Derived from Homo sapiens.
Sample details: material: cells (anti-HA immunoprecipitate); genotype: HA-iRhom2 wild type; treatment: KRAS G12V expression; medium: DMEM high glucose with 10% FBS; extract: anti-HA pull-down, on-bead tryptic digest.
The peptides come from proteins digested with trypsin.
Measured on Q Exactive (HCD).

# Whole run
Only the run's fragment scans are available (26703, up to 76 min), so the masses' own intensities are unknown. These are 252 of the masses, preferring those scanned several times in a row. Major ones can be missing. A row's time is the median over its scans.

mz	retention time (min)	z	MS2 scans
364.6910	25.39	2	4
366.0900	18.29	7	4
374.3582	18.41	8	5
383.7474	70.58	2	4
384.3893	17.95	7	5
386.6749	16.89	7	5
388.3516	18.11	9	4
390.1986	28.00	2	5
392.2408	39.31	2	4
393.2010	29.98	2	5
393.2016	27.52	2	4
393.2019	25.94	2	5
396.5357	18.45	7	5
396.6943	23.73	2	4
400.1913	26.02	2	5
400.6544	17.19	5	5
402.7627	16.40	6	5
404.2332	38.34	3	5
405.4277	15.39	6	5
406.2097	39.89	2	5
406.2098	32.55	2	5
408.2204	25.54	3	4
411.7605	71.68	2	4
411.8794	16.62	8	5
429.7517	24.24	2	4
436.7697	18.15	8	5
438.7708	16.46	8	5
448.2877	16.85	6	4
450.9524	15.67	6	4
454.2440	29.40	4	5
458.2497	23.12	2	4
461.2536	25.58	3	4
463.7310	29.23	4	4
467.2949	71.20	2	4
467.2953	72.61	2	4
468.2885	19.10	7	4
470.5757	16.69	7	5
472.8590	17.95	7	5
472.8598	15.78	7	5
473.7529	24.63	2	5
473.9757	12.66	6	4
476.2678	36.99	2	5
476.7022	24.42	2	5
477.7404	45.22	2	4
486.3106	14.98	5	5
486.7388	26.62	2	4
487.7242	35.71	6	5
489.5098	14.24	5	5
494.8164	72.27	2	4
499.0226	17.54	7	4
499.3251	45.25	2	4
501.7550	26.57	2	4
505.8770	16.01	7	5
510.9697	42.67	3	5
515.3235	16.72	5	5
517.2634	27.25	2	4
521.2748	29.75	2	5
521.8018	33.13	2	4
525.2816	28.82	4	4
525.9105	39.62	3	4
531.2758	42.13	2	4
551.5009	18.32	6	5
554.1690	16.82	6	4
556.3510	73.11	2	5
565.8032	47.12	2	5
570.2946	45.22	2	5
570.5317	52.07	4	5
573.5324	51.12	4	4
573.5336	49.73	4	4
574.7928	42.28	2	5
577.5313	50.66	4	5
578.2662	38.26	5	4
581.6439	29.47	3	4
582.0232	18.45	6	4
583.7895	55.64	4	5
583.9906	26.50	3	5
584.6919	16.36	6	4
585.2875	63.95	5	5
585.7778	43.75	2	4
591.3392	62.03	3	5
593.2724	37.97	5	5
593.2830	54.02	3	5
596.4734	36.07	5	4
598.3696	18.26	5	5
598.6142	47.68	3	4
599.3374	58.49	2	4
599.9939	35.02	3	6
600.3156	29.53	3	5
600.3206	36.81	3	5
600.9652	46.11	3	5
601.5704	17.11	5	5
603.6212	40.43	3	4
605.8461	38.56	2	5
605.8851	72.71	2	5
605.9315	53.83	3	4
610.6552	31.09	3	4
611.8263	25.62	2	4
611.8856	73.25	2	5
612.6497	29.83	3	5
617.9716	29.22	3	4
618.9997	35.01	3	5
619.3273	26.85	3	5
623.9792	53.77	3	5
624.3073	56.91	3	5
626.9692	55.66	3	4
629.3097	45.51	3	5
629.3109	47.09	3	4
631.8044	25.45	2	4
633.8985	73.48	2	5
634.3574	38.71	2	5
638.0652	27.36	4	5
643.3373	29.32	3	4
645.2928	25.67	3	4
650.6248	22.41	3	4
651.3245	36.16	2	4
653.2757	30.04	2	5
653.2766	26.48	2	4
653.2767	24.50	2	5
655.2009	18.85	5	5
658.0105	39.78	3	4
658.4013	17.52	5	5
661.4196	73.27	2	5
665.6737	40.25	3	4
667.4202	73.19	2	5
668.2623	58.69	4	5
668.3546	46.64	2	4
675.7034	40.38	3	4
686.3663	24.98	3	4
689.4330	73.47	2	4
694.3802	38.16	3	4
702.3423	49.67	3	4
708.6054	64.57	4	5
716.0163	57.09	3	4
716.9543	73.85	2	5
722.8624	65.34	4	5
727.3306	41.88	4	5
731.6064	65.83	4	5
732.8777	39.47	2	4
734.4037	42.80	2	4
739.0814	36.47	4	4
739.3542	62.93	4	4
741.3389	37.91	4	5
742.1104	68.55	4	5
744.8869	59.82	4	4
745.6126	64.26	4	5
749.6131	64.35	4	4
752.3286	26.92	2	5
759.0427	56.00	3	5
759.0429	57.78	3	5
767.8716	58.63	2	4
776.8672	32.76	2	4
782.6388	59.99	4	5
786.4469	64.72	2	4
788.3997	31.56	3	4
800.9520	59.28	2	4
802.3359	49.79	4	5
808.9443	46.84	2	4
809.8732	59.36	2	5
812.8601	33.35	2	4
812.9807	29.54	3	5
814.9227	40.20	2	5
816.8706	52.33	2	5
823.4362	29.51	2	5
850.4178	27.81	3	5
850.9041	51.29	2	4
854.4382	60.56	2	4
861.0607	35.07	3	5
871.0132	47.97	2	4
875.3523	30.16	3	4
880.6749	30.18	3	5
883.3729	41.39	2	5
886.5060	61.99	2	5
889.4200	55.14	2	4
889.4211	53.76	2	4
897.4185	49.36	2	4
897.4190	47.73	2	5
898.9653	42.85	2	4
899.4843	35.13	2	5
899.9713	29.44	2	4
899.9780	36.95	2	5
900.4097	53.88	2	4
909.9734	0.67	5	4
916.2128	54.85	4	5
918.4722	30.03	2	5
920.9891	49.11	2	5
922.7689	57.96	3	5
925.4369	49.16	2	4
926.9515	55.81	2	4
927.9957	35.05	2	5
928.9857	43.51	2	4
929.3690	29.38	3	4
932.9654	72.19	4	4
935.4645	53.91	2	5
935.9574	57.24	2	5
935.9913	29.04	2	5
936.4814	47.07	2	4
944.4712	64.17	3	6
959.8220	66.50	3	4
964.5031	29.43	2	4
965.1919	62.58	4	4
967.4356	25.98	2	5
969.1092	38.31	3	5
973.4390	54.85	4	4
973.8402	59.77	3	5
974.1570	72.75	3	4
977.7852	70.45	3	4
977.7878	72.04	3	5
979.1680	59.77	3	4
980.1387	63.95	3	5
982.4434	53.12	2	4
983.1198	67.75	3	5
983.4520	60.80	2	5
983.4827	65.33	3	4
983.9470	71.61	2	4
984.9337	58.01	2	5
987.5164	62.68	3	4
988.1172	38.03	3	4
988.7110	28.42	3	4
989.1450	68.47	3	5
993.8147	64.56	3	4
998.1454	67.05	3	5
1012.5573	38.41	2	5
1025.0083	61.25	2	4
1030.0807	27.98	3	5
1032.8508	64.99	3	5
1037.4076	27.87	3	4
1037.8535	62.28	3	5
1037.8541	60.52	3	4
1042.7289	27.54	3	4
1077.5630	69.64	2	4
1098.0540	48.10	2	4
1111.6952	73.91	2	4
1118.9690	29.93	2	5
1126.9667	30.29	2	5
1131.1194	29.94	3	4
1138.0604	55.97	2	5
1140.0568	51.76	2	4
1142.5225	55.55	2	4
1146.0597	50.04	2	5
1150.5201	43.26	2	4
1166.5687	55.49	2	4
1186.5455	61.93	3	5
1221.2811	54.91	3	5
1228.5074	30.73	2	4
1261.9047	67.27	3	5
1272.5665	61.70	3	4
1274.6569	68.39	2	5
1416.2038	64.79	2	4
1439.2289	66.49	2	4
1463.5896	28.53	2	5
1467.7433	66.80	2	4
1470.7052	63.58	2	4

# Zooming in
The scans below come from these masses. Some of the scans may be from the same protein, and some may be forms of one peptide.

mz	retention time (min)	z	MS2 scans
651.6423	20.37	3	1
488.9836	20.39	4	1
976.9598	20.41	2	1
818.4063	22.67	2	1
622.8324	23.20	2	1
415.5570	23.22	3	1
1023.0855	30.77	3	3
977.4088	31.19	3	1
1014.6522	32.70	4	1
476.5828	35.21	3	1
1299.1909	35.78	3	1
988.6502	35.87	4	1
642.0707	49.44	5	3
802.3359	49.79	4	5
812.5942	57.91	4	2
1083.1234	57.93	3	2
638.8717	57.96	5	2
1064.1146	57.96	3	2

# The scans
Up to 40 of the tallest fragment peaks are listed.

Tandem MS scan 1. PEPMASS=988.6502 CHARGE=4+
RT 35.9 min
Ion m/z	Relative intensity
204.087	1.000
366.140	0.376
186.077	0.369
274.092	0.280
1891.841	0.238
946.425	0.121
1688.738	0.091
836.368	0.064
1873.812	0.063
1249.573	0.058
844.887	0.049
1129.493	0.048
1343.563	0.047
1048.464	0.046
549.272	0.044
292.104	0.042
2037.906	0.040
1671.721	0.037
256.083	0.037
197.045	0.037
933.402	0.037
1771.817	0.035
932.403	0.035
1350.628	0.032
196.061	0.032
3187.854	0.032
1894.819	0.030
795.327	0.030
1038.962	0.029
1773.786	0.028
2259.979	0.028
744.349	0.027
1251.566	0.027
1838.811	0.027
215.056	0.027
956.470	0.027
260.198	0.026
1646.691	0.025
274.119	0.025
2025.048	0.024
Top hit: SN[Glycan:HexNAc5Hex5Fuc1NeuAc1]HTGFLHMDC[Carbamidomethyl]EIK 90%
Explained peaks: oxonium HexNAc-H2O 186.08; oxonium HexNAc 204.09; y2 260.20; oxonium NeuAc-H2O 274.09; oxonium NeuAc 292.10; oxonium HexHexNAc 366.14; y4 549.27; y12^2 744.35; Y0^2 844.89; y7 932.40; y7 13C 933.40; Y1^2 946.43; y10 1249.57; y11 1350.63; Y1 1891.84; Y1+Fuc 2037.91

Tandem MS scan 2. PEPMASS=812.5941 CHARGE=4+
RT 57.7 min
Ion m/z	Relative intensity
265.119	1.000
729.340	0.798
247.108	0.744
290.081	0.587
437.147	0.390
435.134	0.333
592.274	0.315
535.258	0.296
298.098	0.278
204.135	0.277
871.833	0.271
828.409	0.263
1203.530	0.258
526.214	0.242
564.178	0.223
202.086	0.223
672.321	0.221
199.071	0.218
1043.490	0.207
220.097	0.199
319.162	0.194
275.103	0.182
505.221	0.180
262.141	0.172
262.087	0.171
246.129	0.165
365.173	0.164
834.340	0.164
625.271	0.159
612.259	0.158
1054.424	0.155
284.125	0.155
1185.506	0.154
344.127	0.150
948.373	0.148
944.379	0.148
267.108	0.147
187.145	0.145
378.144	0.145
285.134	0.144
Top hit: EYC[Carbamidomethyl]EFMHGYFHEEATLC[Carbamidomethyl]SQVHC[Carbamidomethyl]LDK[Carbamidomethyl] 35%
Explained peaks: y1 204.14; int C[Carbamidomethyl]E-CO 262.09; a2 265.12; int HE 267.11; b2-H2O 275.10; int FH 285.13; int C[Carbamidomethyl]E 290.08; int HC[Carbamidomethyl] 298.10; y2 319.16; y5^2 365.17; b3-H2O 435.13; int C[Carbamidomethyl]EF 437.15; int HGYF 505.22; b4-H2O 564.18; y4 592.27; y5 729.34; y6 828.41; y8 1043.49; y9-H2O 1185.51; y9 1203.53

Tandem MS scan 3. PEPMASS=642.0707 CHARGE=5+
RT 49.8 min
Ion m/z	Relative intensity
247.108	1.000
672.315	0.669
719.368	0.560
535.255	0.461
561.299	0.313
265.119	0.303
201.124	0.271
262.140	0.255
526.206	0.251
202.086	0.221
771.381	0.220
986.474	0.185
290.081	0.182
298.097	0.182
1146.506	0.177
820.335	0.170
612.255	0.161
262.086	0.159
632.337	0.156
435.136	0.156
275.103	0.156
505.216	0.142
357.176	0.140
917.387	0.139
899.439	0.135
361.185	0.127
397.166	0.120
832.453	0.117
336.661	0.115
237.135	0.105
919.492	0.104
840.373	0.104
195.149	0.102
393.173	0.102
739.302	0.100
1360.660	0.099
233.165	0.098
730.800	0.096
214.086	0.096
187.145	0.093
Top hit: EYC[Carbamidomethyl]EFM[Oxidation]HGYFHEEATLC[Carbamidomethyl]SQVHC[Carbamidomethyl]LDK 90%
Explained peaks: y2 262.14; a2 265.12; b2-H2O 275.10; y5^2 336.66; int VHC[Carbamidomethyl] 397.17; b3-H2O 435.14; int HGYF 505.22; int HC[Carbamidomethyl]LD 526.21; y4 535.26; y5 672.32; y6 771.38; y7 899.44; y8 986.47; y9 1146.51

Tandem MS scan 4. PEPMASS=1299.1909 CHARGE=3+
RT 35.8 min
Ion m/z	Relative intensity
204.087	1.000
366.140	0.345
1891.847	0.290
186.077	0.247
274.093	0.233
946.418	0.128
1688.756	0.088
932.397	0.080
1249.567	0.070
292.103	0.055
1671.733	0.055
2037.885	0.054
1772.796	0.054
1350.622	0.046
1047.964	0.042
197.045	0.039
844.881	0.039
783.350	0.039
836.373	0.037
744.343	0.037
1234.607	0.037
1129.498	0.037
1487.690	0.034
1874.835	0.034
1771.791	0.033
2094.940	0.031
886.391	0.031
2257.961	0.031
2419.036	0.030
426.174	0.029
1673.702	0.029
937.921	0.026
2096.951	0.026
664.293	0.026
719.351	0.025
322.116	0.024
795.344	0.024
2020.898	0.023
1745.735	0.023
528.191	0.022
Top hit: SNHTGFLHMDC[Carbamidomethyl]EIK with an N-glycan of about 2206 Da, composition not settled, taking the precursor as the M+1 isotope peak 90%
Explained peaks: oxonium HexNAc-H2O 186.08; oxonium HexNAc 204.09; oxonium NeuAc-H2O 274.09; oxonium NeuAc 292.10; b3-NH3 322.12; oxonium HexHexNAc 366.14; oxonium Hex2HexNAc 528.19; y5 664.29; y12^2 744.34; y6 795.34; Y0^2 844.88; y7 932.40; Y1^2 946.42; Y2^2 1047.96; y10 1249.57; y11 1350.62; y12 1487.69; Y0 1688.76; Y1 1891.85; Y1+Fuc 2037.89; Y2 2094.94; Y4 2419.04

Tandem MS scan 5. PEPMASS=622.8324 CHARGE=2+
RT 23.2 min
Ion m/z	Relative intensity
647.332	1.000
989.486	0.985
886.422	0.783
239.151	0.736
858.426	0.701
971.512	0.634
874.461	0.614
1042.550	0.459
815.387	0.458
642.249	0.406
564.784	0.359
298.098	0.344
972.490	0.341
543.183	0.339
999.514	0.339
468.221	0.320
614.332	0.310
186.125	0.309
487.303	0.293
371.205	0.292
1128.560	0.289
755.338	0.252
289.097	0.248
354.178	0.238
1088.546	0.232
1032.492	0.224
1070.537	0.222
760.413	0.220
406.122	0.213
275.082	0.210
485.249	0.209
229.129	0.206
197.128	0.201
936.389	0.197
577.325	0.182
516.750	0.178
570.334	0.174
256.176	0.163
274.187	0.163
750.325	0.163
Top hit: VRDNIC[Carbamidomethyl]GALAR 99%
Explained peaks: y2-NH3 229.13; b2-NH3 239.15; b2 256.18; int C[Carbamidomethyl]GA 289.10; b3-NH3 354.18; b3 371.21; b4-NH3 468.22; b4 485.25; y5 487.30; y10-NH3^2 564.78; y6 647.33; y7 760.41; b7 815.39; a8 858.43; y8 874.46; b8 886.42; a9 971.51; y9 989.49; b9 999.51; a10 1042.55; b10 1070.54; y10-NH3 1128.56

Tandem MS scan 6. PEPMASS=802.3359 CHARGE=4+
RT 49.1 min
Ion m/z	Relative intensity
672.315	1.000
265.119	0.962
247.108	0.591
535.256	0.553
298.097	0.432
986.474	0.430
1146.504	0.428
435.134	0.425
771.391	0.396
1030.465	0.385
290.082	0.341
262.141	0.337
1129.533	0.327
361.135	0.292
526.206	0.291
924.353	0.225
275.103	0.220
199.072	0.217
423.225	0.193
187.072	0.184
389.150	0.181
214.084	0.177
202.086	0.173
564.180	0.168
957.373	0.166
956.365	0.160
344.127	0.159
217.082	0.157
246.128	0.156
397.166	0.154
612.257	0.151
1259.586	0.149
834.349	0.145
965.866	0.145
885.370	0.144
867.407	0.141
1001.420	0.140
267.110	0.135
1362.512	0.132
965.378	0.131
Same neutral mass as scan 3, in a different charge state. Recurring here: that scan's y2, y4, y5, y8 and y9.
Top hit: EYC[Carbamidomethyl]EFM[Oxidation]HGYFHEEATLC[Carbamidomethyl]SQVHC[Carbamidomethyl]LDK 90%
Explained peaks: y2 262.14; a2 265.12; int HE 267.11; b2-H2O 275.10; int C[Carbamidomethyl]E 290.08; int HC[Carbamidomethyl] 298.10; int C[Carbamidomethyl]LD 389.15; int VHC[Carbamidomethyl] 397.17; b3-H2O 435.13; int HC[Carbamidomethyl]LD 526.21; y4 535.26; b4-H2O 564.18; y5 672.32; y8 986.47; y9 1146.50; y10 1259.59
Likely interfering peptide: SSGEIVYC[Carbamidomethyl]GQVFEK [z=2] - b4 361.14; y3 423.23; y7 867.41; y8 1030.47; y9 1129.53

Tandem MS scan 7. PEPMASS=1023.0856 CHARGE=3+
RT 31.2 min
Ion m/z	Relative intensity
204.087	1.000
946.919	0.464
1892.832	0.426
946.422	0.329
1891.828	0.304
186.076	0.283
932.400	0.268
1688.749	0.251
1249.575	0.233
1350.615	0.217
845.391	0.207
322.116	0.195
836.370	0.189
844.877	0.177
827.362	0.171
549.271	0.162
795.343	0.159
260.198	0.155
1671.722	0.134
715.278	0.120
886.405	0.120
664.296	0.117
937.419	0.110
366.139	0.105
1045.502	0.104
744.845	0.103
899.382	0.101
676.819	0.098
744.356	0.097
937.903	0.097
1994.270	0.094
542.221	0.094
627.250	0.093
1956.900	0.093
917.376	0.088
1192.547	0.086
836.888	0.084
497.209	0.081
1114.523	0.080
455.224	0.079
Top hit: SN[Glycan:HexNAc2Hex6]HTGFLHMDC[Carbamidomethyl]EIK 90%
Explained peaks: oxonium HexNAc-H2O 186.08; oxonium HexNAc 204.09; y2 260.20; b3-NH3 322.12; oxonium HexHexNAc 366.14; b5 497.21; y4 549.27; b6-NH3 627.25; y5 664.30; b12^2 715.28; y12^2 744.36; y6 795.34; Y0^2 844.88; y7 932.40; Y1^2 946.42; Y1^2 13C 946.92; y9 1192.55; y10 1249.58; y11 1350.62; Y0 1688.75; Y1 1891.83; Y1 13C 1892.83

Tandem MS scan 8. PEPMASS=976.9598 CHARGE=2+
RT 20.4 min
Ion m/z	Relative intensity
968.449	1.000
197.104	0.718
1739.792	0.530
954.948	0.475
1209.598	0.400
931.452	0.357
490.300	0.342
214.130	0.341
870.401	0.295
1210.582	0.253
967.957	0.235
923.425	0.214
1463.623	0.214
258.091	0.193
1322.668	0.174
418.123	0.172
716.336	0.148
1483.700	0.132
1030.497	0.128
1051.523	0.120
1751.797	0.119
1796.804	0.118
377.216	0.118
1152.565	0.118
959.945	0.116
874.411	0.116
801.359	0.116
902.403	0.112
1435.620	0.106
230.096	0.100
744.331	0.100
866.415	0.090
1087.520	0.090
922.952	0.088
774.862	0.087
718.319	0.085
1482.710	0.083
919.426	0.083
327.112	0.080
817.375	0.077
Top hit: GRPC[Carbamidomethyl]C[Carbamidomethyl]IGTKGSC[Carbamidomethyl]EITTR 99%
Explained peaks: b2-NH3 197.10; b2 214.13; int PC[Carbamidomethyl]-CO 230.10; int PC[Carbamidomethyl] 258.09; y3 377.22; int PC[Carbamidomethyl]C[Carbamidomethyl] 418.12; y4 490.30; a6 716.34; b6 744.33; b7 801.36; y7 866.42; y15^2 870.40; a8 874.41; b8 902.40; y8 923.43; precursor-H2O^2 967.96; precursor-NH3^2 968.45; b9 1030.50; y9 1051.52; b10 1087.52; y10 1152.57; y11 1209.60; y12 1322.67; a13 1435.62; b13 1463.62; y13 1482.71; y15 1739.79

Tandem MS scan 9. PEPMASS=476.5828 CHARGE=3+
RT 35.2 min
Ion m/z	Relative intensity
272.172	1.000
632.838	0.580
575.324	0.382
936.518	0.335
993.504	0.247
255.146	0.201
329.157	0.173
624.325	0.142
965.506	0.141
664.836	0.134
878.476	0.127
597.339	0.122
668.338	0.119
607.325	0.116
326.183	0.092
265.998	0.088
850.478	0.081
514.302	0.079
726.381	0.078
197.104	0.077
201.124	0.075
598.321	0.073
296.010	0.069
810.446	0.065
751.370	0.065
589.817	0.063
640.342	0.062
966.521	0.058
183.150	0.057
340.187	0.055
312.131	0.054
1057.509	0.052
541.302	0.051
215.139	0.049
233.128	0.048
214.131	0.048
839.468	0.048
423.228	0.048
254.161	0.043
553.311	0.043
Top hit: VN[Deamidated]GRPLEM[Oxidation]IEPR 70%
Explained peaks: y2-H2O 254.16; y2-NH3 255.15; y2 272.17; int N[Deamidated]GR 329.16; int PLE 340.19; y4 514.30; y10-CH4SO^2 575.32; y5-CH4SO 597.34; y10-H2O^2 598.32; y10^2 607.33; y11-CH4SO^2 632.84; y11^2 664.84; y6-CH4SO 726.38; y7-CH4SO 839.47; y8-CH4SO 936.52

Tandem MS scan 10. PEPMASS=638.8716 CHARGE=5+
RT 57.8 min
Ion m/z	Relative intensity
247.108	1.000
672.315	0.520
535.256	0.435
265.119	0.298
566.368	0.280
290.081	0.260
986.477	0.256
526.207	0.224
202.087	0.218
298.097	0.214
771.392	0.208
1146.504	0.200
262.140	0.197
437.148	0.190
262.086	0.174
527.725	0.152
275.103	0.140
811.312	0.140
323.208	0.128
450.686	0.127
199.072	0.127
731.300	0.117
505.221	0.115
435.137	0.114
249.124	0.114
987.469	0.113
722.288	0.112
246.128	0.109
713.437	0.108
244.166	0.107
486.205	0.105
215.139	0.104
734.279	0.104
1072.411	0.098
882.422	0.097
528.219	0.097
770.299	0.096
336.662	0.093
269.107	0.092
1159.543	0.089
Relative to scan 6, the neutral mass is about 15.99 Da lighter. The peaks in common include scan 6's y2, y4, y5, y8 and y9.
Top hit: EYC[Carbamidomethyl]EFMHGYFHEEATLC[Carbamidomethyl]SQVHC[Carbamidomethyl]LDK 90%
Explained peaks: y2 262.14; a2 265.12; b2-H2O 275.10; y5^2 336.66; b3-H2O 435.14; int C[Carbamidomethyl]EF 437.15; int HGYF 505.22; int HC[Carbamidomethyl]LD 526.21; y4 535.26; y5 672.32; y6 771.39; y7-NH3 882.42; y8 986.48; y9 1146.50

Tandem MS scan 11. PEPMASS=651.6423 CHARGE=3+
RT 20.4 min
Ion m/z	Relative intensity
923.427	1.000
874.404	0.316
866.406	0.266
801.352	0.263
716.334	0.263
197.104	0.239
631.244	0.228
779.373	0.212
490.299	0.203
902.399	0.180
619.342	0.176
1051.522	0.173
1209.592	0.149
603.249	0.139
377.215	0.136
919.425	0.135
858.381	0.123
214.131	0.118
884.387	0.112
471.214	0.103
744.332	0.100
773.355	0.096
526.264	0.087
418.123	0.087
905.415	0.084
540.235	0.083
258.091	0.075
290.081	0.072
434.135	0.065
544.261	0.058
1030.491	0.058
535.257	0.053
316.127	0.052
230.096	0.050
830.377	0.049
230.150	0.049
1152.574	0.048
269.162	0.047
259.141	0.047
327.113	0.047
The same neutral mass as scan 8, in a different charge state and at about the same time. The peaks in common include that scan's b9, y3, y4, y7, y8, y9, y10 and y11.
Top hit: GRPC[Carbamidomethyl]C[Carbamidomethyl]IGTKGSC[Carbamidomethyl]EITTR 99%
Explained peaks: b2-NH3 197.10; b2 214.13; int PC[Carbamidomethyl]-CO 230.10; int TK 230.15; int PC[Carbamidomethyl] 258.09; y2-NH3 259.14; int C[Carbamidomethyl]E 290.08; b5^2 316.13; y3 377.22; int PC[Carbamidomethyl]C[Carbamidomethyl] 418.12; int GSC[Carbamidomethyl]E 434.14; b4 471.21; y4 490.30; y9^2 526.26; b10-H2O^2 535.26; b10^2 544.26; a5 603.25; y5 619.34; b5 631.24; a6 716.33; b6 744.33; a7 773.36; y6 779.37; b7 801.35; b15-H2O^2 830.38; y7 866.41; a8 874.40; b8-H2O 884.39; b8 902.40; y8-H2O 905.42; y8 923.43; b9 1030.49; y9 1051.52; y10 1152.57; y11 1209.59

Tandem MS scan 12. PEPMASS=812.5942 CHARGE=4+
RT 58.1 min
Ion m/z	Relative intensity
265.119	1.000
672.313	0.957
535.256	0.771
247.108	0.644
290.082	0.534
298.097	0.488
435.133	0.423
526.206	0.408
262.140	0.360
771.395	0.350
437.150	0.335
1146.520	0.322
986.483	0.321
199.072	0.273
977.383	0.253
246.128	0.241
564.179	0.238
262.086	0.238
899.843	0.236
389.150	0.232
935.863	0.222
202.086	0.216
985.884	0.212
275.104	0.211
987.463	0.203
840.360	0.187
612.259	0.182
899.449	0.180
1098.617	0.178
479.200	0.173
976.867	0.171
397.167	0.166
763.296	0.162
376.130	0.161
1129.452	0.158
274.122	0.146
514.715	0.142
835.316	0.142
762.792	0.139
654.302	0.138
Top hit: EYC[Carbamidomethyl]EFMH[Carbamidomethyl]GYFHEEATLC[Carbamidomethyl]SQVHC[Carbamidomethyl]LDK 15%; else EYC[Carbamidomethyl]EFM[Carbamidomethyl]HGYFHEEATLC[Carbamidomethyl]SQVHC[Carbamidomethyl]LDK 10%; else EYC[Carbamidomethyl]EFMHGYFH[Carbamidomethyl]EEATLC[Carbamidomethyl]SQVHC[Carbamidomethyl]LDK 5%
Explained peaks (best match): int C[Carbamidomethyl]E-CO 262.09; y2 262.14; a2 265.12; b2-H2O 275.10; int C[Carbamidomethyl]E 290.08; int HC[Carbamidomethyl] 298.10; int C[Carbamidomethyl]SQ 376.13; int C[Carbamidomethyl]LD 389.15; int VHC[Carbamidomethyl] 397.17; b3-H2O 435.13; int C[Carbamidomethyl]EF 437.15; y4 535.26; b4-H2O 564.18; y5-H2O 654.30; y5 672.31; y6 771.40; b12-H2O^2 835.32; y20^3 840.36; y7 899.45; b13-H2O^2 899.84; b15-H2O^2 985.88; y8 986.48; y16^2 987.46; y9 1146.52

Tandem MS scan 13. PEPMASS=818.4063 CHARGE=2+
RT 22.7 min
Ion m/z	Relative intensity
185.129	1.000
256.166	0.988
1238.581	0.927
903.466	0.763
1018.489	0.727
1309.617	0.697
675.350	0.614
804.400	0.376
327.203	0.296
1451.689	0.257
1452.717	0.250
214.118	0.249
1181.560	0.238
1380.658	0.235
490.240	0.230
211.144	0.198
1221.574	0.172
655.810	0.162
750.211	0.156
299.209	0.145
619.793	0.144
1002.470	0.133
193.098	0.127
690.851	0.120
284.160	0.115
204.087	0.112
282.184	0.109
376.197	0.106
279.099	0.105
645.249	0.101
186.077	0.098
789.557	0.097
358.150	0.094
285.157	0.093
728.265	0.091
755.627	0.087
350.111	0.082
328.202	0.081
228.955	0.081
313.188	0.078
Top hit: ALAAAGYDVEK[Carbamidomethyl]NNSR 75%
Explained peaks: b2 185.13; int AAA 214.12; b3 256.17; int YD 279.10; a4 299.21; b4 327.20; y3 376.20; y4 490.24; y10^2 619.79; y5 675.35; y6 804.40; y7 903.47; y8 1018.49; y9 1181.56; y10 1238.58; y11 1309.62; y12 1380.66; y13 1451.69

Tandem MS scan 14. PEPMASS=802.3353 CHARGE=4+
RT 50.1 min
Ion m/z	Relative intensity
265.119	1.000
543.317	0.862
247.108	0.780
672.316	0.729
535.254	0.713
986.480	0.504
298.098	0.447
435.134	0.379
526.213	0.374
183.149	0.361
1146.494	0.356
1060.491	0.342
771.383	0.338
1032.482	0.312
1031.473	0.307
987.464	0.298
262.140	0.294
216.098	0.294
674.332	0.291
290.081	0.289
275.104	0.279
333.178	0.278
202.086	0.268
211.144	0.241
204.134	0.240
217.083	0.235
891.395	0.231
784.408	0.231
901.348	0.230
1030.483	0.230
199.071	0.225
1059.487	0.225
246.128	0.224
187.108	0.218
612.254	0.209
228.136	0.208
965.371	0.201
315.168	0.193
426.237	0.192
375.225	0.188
Same precursor as scan 6. The peaks in common include that scan's y2, y4, y5, y8 and y9.
Top hit: EYC[Carbamidomethyl]EFM[Oxidation]HGYFHEEATLC[Carbamidomethyl]SQVHC[Carbamidomethyl]LDK 90%
Explained peaks: y2 262.14; a2 265.12; b2-H2O 275.10; int SQV 315.17; y3 375.23; b3-H2O 435.13; int HC[Carbamidomethyl]LD 526.21; y4 535.25; y5 672.32; y6 771.38; b15-H2O^2 965.37; y8 986.48; y16^2 987.46; y9 1146.49

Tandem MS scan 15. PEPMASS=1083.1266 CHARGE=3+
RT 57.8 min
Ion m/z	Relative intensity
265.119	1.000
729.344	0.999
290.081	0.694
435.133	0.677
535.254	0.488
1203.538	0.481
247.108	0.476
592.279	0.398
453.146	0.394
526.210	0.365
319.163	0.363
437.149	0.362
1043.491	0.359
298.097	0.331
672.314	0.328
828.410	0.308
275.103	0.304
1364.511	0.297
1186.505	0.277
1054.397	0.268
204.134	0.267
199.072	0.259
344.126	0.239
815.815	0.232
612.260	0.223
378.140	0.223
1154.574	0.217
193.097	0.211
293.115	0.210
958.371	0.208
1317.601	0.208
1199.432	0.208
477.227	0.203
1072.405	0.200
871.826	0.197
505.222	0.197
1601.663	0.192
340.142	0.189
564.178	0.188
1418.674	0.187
Top hit: EYC[Carbamidomethyl]EFMHGYFHEEATLC[Carbamidomethyl]SQVHC[Carbamidomethyl]LDK[Carbamidomethyl] 35%; else EYC[Carbamidomethyl]EFMHGYFHEEATLC[Carbamidomethyl]SQVHC[Carbamidomethyl]LD[Carbamidomethyl]K 5%
Explained peaks (best match): y1 204.13; a2 265.12; b2-H2O 275.10; int C[Carbamidomethyl]E 290.08; b2 293.12; int HC[Carbamidomethyl] 298.10; y2 319.16; b3-H2O 435.13; int C[Carbamidomethyl]EF 437.15; b3 453.15; int HGYF 505.22; int HC[Carbamidomethyl]LD 526.21; b4-H2O 564.18; y4 592.28; y5 729.34; b12^2 815.82; y6 828.41; y8 1043.49; b8 1054.40; y9-NH3 1186.51; b9-H2O 1199.43; y9 1203.54; b10 1364.51

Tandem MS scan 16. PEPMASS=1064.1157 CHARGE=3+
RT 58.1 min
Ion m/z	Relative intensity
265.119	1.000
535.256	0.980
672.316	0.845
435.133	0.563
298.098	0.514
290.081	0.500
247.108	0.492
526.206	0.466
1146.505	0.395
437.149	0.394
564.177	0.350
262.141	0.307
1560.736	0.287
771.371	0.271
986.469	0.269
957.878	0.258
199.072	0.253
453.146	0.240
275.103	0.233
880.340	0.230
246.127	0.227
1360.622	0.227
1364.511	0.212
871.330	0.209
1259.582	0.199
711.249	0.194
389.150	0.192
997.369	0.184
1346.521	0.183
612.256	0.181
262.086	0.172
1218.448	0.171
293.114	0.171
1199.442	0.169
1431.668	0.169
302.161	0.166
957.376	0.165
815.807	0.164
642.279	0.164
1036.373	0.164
Same neutral mass as scan 10, in a different charge state and at about the same time. Recurring here: that scan's y2, y4, y5, y8 and y9.
Top hit: EYC[Carbamidomethyl]EFMHGYFHEEATLC[Carbamidomethyl]SQVHC[Carbamidomethyl]LDK 99%
Explained peaks: int C[Carbamidomethyl]E-CO 262.09; y2 262.14; a2 265.12; b2-H2O 275.10; int C[Carbamidomethyl]E 290.08; b2 293.11; int HC[Carbamidomethyl] 298.10; int C[Carbamidomethyl]LD 389.15; b3-H2O 435.13; int C[Carbamidomethyl]EF 437.15; b3 453.15; int HC[Carbamidomethyl]LD 526.21; y4 535.26; b4-H2O 564.18; y5 672.32; b5-H2O 711.25; y6 771.37; b12^2 815.81; b13-H2O^2 871.33; b13^2 880.34; b15-H2O^2 957.38; b15-H2O^2 13C 957.88; y8 986.47; b7 997.37; b8-H2O 1036.37; y9 1146.51; b9-H2O 1199.44; y10 1259.58; b10-H2O 1346.52; y11 1360.62; b10 1364.51; y12 1431.67; y13 1560.74

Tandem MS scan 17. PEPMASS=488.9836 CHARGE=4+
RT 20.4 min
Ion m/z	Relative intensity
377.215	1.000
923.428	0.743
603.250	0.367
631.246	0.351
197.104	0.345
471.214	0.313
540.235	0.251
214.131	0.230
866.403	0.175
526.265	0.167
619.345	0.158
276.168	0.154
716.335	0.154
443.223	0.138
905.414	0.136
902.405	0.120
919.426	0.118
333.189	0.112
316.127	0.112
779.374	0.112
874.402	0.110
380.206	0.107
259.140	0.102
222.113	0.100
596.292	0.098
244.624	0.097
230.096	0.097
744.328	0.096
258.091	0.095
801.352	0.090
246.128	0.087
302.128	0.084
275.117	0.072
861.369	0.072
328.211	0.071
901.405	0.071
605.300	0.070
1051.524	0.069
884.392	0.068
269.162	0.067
Same neutral mass as scan 11, at another charge and at about the same time. Recurring here: scan 11's b8, y3, y5, y6, y7, y8, y9 and y9^2.
Top hit: GRPC[Carbamidomethyl]C[Carbamidomethyl]IGTKGSC[Carbamidomethyl]EITTR 99%
Explained peaks: b2-NH3 197.10; b2 214.13; int PC[Carbamidomethyl]-CO 230.10; int PC[Carbamidomethyl] 258.09; y2-NH3 259.14; y2 276.17; b5^2 316.13; y3 377.22; a4 443.22; b4 471.21; y9^2 526.27; y11-H2O^2 596.29; a5 603.25; y11^2 605.30; y5 619.35; b5 631.25; a6 716.34; b6 744.33; y6 779.37; b7 801.35; y7 866.40; a8 874.40; b8-H2O 884.39; b8 902.41; y8-H2O 905.41; y8 923.43; y9 1051.52

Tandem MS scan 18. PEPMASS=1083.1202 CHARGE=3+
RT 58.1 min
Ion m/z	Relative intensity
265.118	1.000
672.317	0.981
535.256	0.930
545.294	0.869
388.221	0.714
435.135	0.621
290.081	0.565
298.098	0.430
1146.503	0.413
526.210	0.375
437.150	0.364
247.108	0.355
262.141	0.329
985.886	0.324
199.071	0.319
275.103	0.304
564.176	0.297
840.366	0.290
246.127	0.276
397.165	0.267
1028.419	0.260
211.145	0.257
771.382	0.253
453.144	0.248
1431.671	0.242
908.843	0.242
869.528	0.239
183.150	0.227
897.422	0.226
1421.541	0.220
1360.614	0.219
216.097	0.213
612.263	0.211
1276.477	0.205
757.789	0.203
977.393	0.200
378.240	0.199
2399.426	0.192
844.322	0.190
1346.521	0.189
Top hit: EYC[Carbamidomethyl]EFMH[Carbamidomethyl]GYFHEEATLC[Carbamidomethyl]SQVHC[Carbamidomethyl]LDK 15%; else EYC[Carbamidomethyl]EFM[Carbamidomethyl]HGYFHEEATLC[Carbamidomethyl]SQVHC[Carbamidomethyl]LDK 15%; else EYC[Carbamidomethyl]EFMHGYFH[Carbamidomethyl]EEATLC[Carbamidomethyl]SQVHC[Carbamidomethyl]LDK 5%
Explained peaks (best match): int SQ 216.10; y2 262.14; a2 265.12; b2-H2O 275.10; int C[Carbamidomethyl]E 290.08; int HC[Carbamidomethyl] 298.10; int VHC[Carbamidomethyl] 397.17; b3-H2O 435.14; int C[Carbamidomethyl]EF 437.15; b3 453.14; int HC[Carbamidomethyl]LD 526.21; y4 535.26; b4-H2O 564.18; y5 672.32; y6 771.38; b12^2 844.32; b13^2 908.84; b15-H2O^2 985.89; y9 1146.50; b10 1421.54; y12 1431.67

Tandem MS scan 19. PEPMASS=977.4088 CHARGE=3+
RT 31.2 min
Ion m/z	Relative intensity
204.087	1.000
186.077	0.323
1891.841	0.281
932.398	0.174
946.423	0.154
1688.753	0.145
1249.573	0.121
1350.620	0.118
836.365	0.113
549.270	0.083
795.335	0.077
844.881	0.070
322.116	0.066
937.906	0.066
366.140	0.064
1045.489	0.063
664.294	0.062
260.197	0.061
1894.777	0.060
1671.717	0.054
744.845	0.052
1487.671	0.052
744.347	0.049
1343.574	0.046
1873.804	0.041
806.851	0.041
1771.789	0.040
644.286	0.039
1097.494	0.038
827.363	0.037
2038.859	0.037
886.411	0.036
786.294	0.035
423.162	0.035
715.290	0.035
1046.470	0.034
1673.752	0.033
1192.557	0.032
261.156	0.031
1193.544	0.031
Top hit: SNHTGFLHMDC[Carbamidomethyl]EIK carrying about 1241 Da of N-glycan of unsettled composition 90%
Explained peaks: oxonium HexNAc-H2O 186.08; oxonium HexNAc 204.09; y2 260.20; b3-NH3 322.12; oxonium HexHexNAc 366.14; b4-NH3 423.16; y4 549.27; b6 644.29; y5 664.29; b12^2 715.29; y12^2 744.35; y12^2 13C 744.85; y6 795.34; Y0^2 844.88; y7 932.40; Y1^2 946.42; y8 1045.49; y9 1192.56; y10 1249.57; y11 1350.62; y12 1487.67; Y0 1688.75; Y1 1891.84

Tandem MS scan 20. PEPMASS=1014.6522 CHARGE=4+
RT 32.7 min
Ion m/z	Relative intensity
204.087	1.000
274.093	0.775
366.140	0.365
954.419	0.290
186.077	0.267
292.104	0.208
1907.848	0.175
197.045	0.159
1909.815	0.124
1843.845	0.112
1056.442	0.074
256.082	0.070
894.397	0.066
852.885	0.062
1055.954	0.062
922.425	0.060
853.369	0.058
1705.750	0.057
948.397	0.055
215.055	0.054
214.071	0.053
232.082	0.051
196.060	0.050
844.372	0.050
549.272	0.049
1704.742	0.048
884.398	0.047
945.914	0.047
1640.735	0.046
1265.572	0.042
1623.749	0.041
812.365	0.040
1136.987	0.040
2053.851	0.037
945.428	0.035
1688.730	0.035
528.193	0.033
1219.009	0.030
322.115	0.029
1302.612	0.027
Top hit: SNHTGFLHM[Oxidation]DC[Carbamidomethyl]EIK with an N-glycan of about 2351 Da, composition not settled 90%
Explained peaks: oxonium HexNAc-H2O 186.08; oxonium HexNAc 204.09; b3-NH3 322.12; oxonium HexHexNAc 366.14; oxonium Hex2HexNAc 528.19; y4 549.27; Y0^2 852.89; y7-CH4SO 884.40; y7 948.40; Y1^2 954.42; Y2^2 1055.95; Y3^2 1136.99; y10 1265.57; y11-CH4SO 1302.61; Y0 1704.74; Y0 13C 1705.75; Y1 1907.85

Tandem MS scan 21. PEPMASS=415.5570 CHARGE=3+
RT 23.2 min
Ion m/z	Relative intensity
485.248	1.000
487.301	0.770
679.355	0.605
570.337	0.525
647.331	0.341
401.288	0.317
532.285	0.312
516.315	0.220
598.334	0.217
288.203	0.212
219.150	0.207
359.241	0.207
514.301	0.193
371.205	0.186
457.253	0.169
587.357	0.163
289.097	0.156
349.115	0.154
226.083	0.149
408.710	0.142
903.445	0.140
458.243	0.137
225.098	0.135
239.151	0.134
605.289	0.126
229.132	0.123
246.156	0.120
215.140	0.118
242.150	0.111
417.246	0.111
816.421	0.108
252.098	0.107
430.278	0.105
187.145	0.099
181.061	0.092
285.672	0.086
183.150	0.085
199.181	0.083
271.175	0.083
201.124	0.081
Same neutral mass as scan 5, at another charge and at about the same time. The peaks in common include scan 5's b3, b4, y5 and y6.
Top hit: VRDNIC[Carbamidomethyl]GALAR 99%
Explained peaks: y2-NH3 229.13; b2-NH3 239.15; int GAL 242.15; y2 246.16; int C[Carbamidomethyl]GA 289.10; y3 359.24; b3 371.21; y4 430.28; a4 457.25; b4 485.25; y5 487.30; a5 570.34; b5 598.33; y6 647.33

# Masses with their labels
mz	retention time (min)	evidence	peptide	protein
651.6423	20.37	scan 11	GRPC[Carbamidomethyl]C[Carbamidomethyl]IGTKGSC[Carbamidomethyl]EITTR	RHBDF2
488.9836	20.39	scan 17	GRPC[Carbamidomethyl]C[Carbamidomethyl]IGTKGSC[Carbamidomethyl]EITTR	RHBDF2
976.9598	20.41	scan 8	GRPC[Carbamidomethyl]C[Carbamidomethyl]IGTKGSC[Carbamidomethyl]EITTR	RHBDF2
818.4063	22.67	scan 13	ALAAAGYDVEK[Carbamidomethyl]NNSR (uncertain)	H1-4 (or a close relative), if the peptide is right
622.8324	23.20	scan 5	VRDNIC[Carbamidomethyl]GALAR	IPO4
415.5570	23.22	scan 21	VRDNIC[Carbamidomethyl]GALAR	IPO4
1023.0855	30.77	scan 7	SN[Glycan:HexNAc2Hex6]HTGFLHMDC[Carbamidomethyl]EIK	RHBDF2
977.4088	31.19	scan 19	SNHTGFLHMDC[Carbamidomethyl]EIK with an N-glycan of about 1241 Da, composition not settled	RHBDF2
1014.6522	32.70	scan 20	SNHTGFLHM[Oxidation]DC[Carbamidomethyl]EIK, glycosylated (about 2351 Da of glycan, composition uncertain)	RHBDF2
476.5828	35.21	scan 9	VN[Deamidated]GRPLEM[Oxidation]IEPR (uncertain)	RPS16, if the peptide is right
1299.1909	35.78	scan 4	SNHTGFLHMDC[Carbamidomethyl]EIK carrying about 2206 Da of N-glycan of unsettled composition, taking the precursor as the M+1 isotope peak	RHBDF2
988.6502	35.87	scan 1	SN[Glycan:HexNAc5Hex5Fuc1NeuAc1]HTGFLHMDC[Carbamidomethyl]EIK	RHBDF2
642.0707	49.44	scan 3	EYC[Carbamidomethyl]EFM[Oxidation]HGYFHEEATLC[Carbamidomethyl]SQVHC[Carbamidomethyl]LDK	RHBDF2
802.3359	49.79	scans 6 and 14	EYC[Carbamidomethyl]EFM[Oxidation]HGYFHEEATLC[Carbamidomethyl]SQVHC[Carbamidomethyl]LDK	RHBDF2
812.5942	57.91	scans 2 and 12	EYC[Carbamidomethyl]EFMHGYFHEEATLC[Carbamidomethyl]SQVHC[Carbamidomethyl]LDK[Carbamidomethyl] (only a guess)	RHBDF2, if the peptide is right
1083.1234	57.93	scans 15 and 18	EYC[Carbamidomethyl]EFMHGYFHEEATLC[Carbamidomethyl]SQVHC[Carbamidomethyl]LDK[Carbamidomethyl] (only a guess)	RHBDF2, if the peptide is right
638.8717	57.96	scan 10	EYC[Carbamidomethyl]EFMHGYFHEEATLC[Carbamidomethyl]SQVHC[Carbamidomethyl]LDK	RHBDF2
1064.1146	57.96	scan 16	EYC[Carbamidomethyl]EFMHGYFHEEATLC[Carbamidomethyl]SQVHC[Carbamidomethyl]LDK	RHBDF2

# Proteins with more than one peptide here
- Scans 1, 3, 4, 6, 7, 8, 10, 11, 14, 16, 17, 19 and 20: 3 peptides of Inactive rhomboid protein 2 (RHBDF2, Q6PJF5). These scans cover residues 583-638 of its 856 residues. Scans 2, 12, 15 and 18 may belong here too.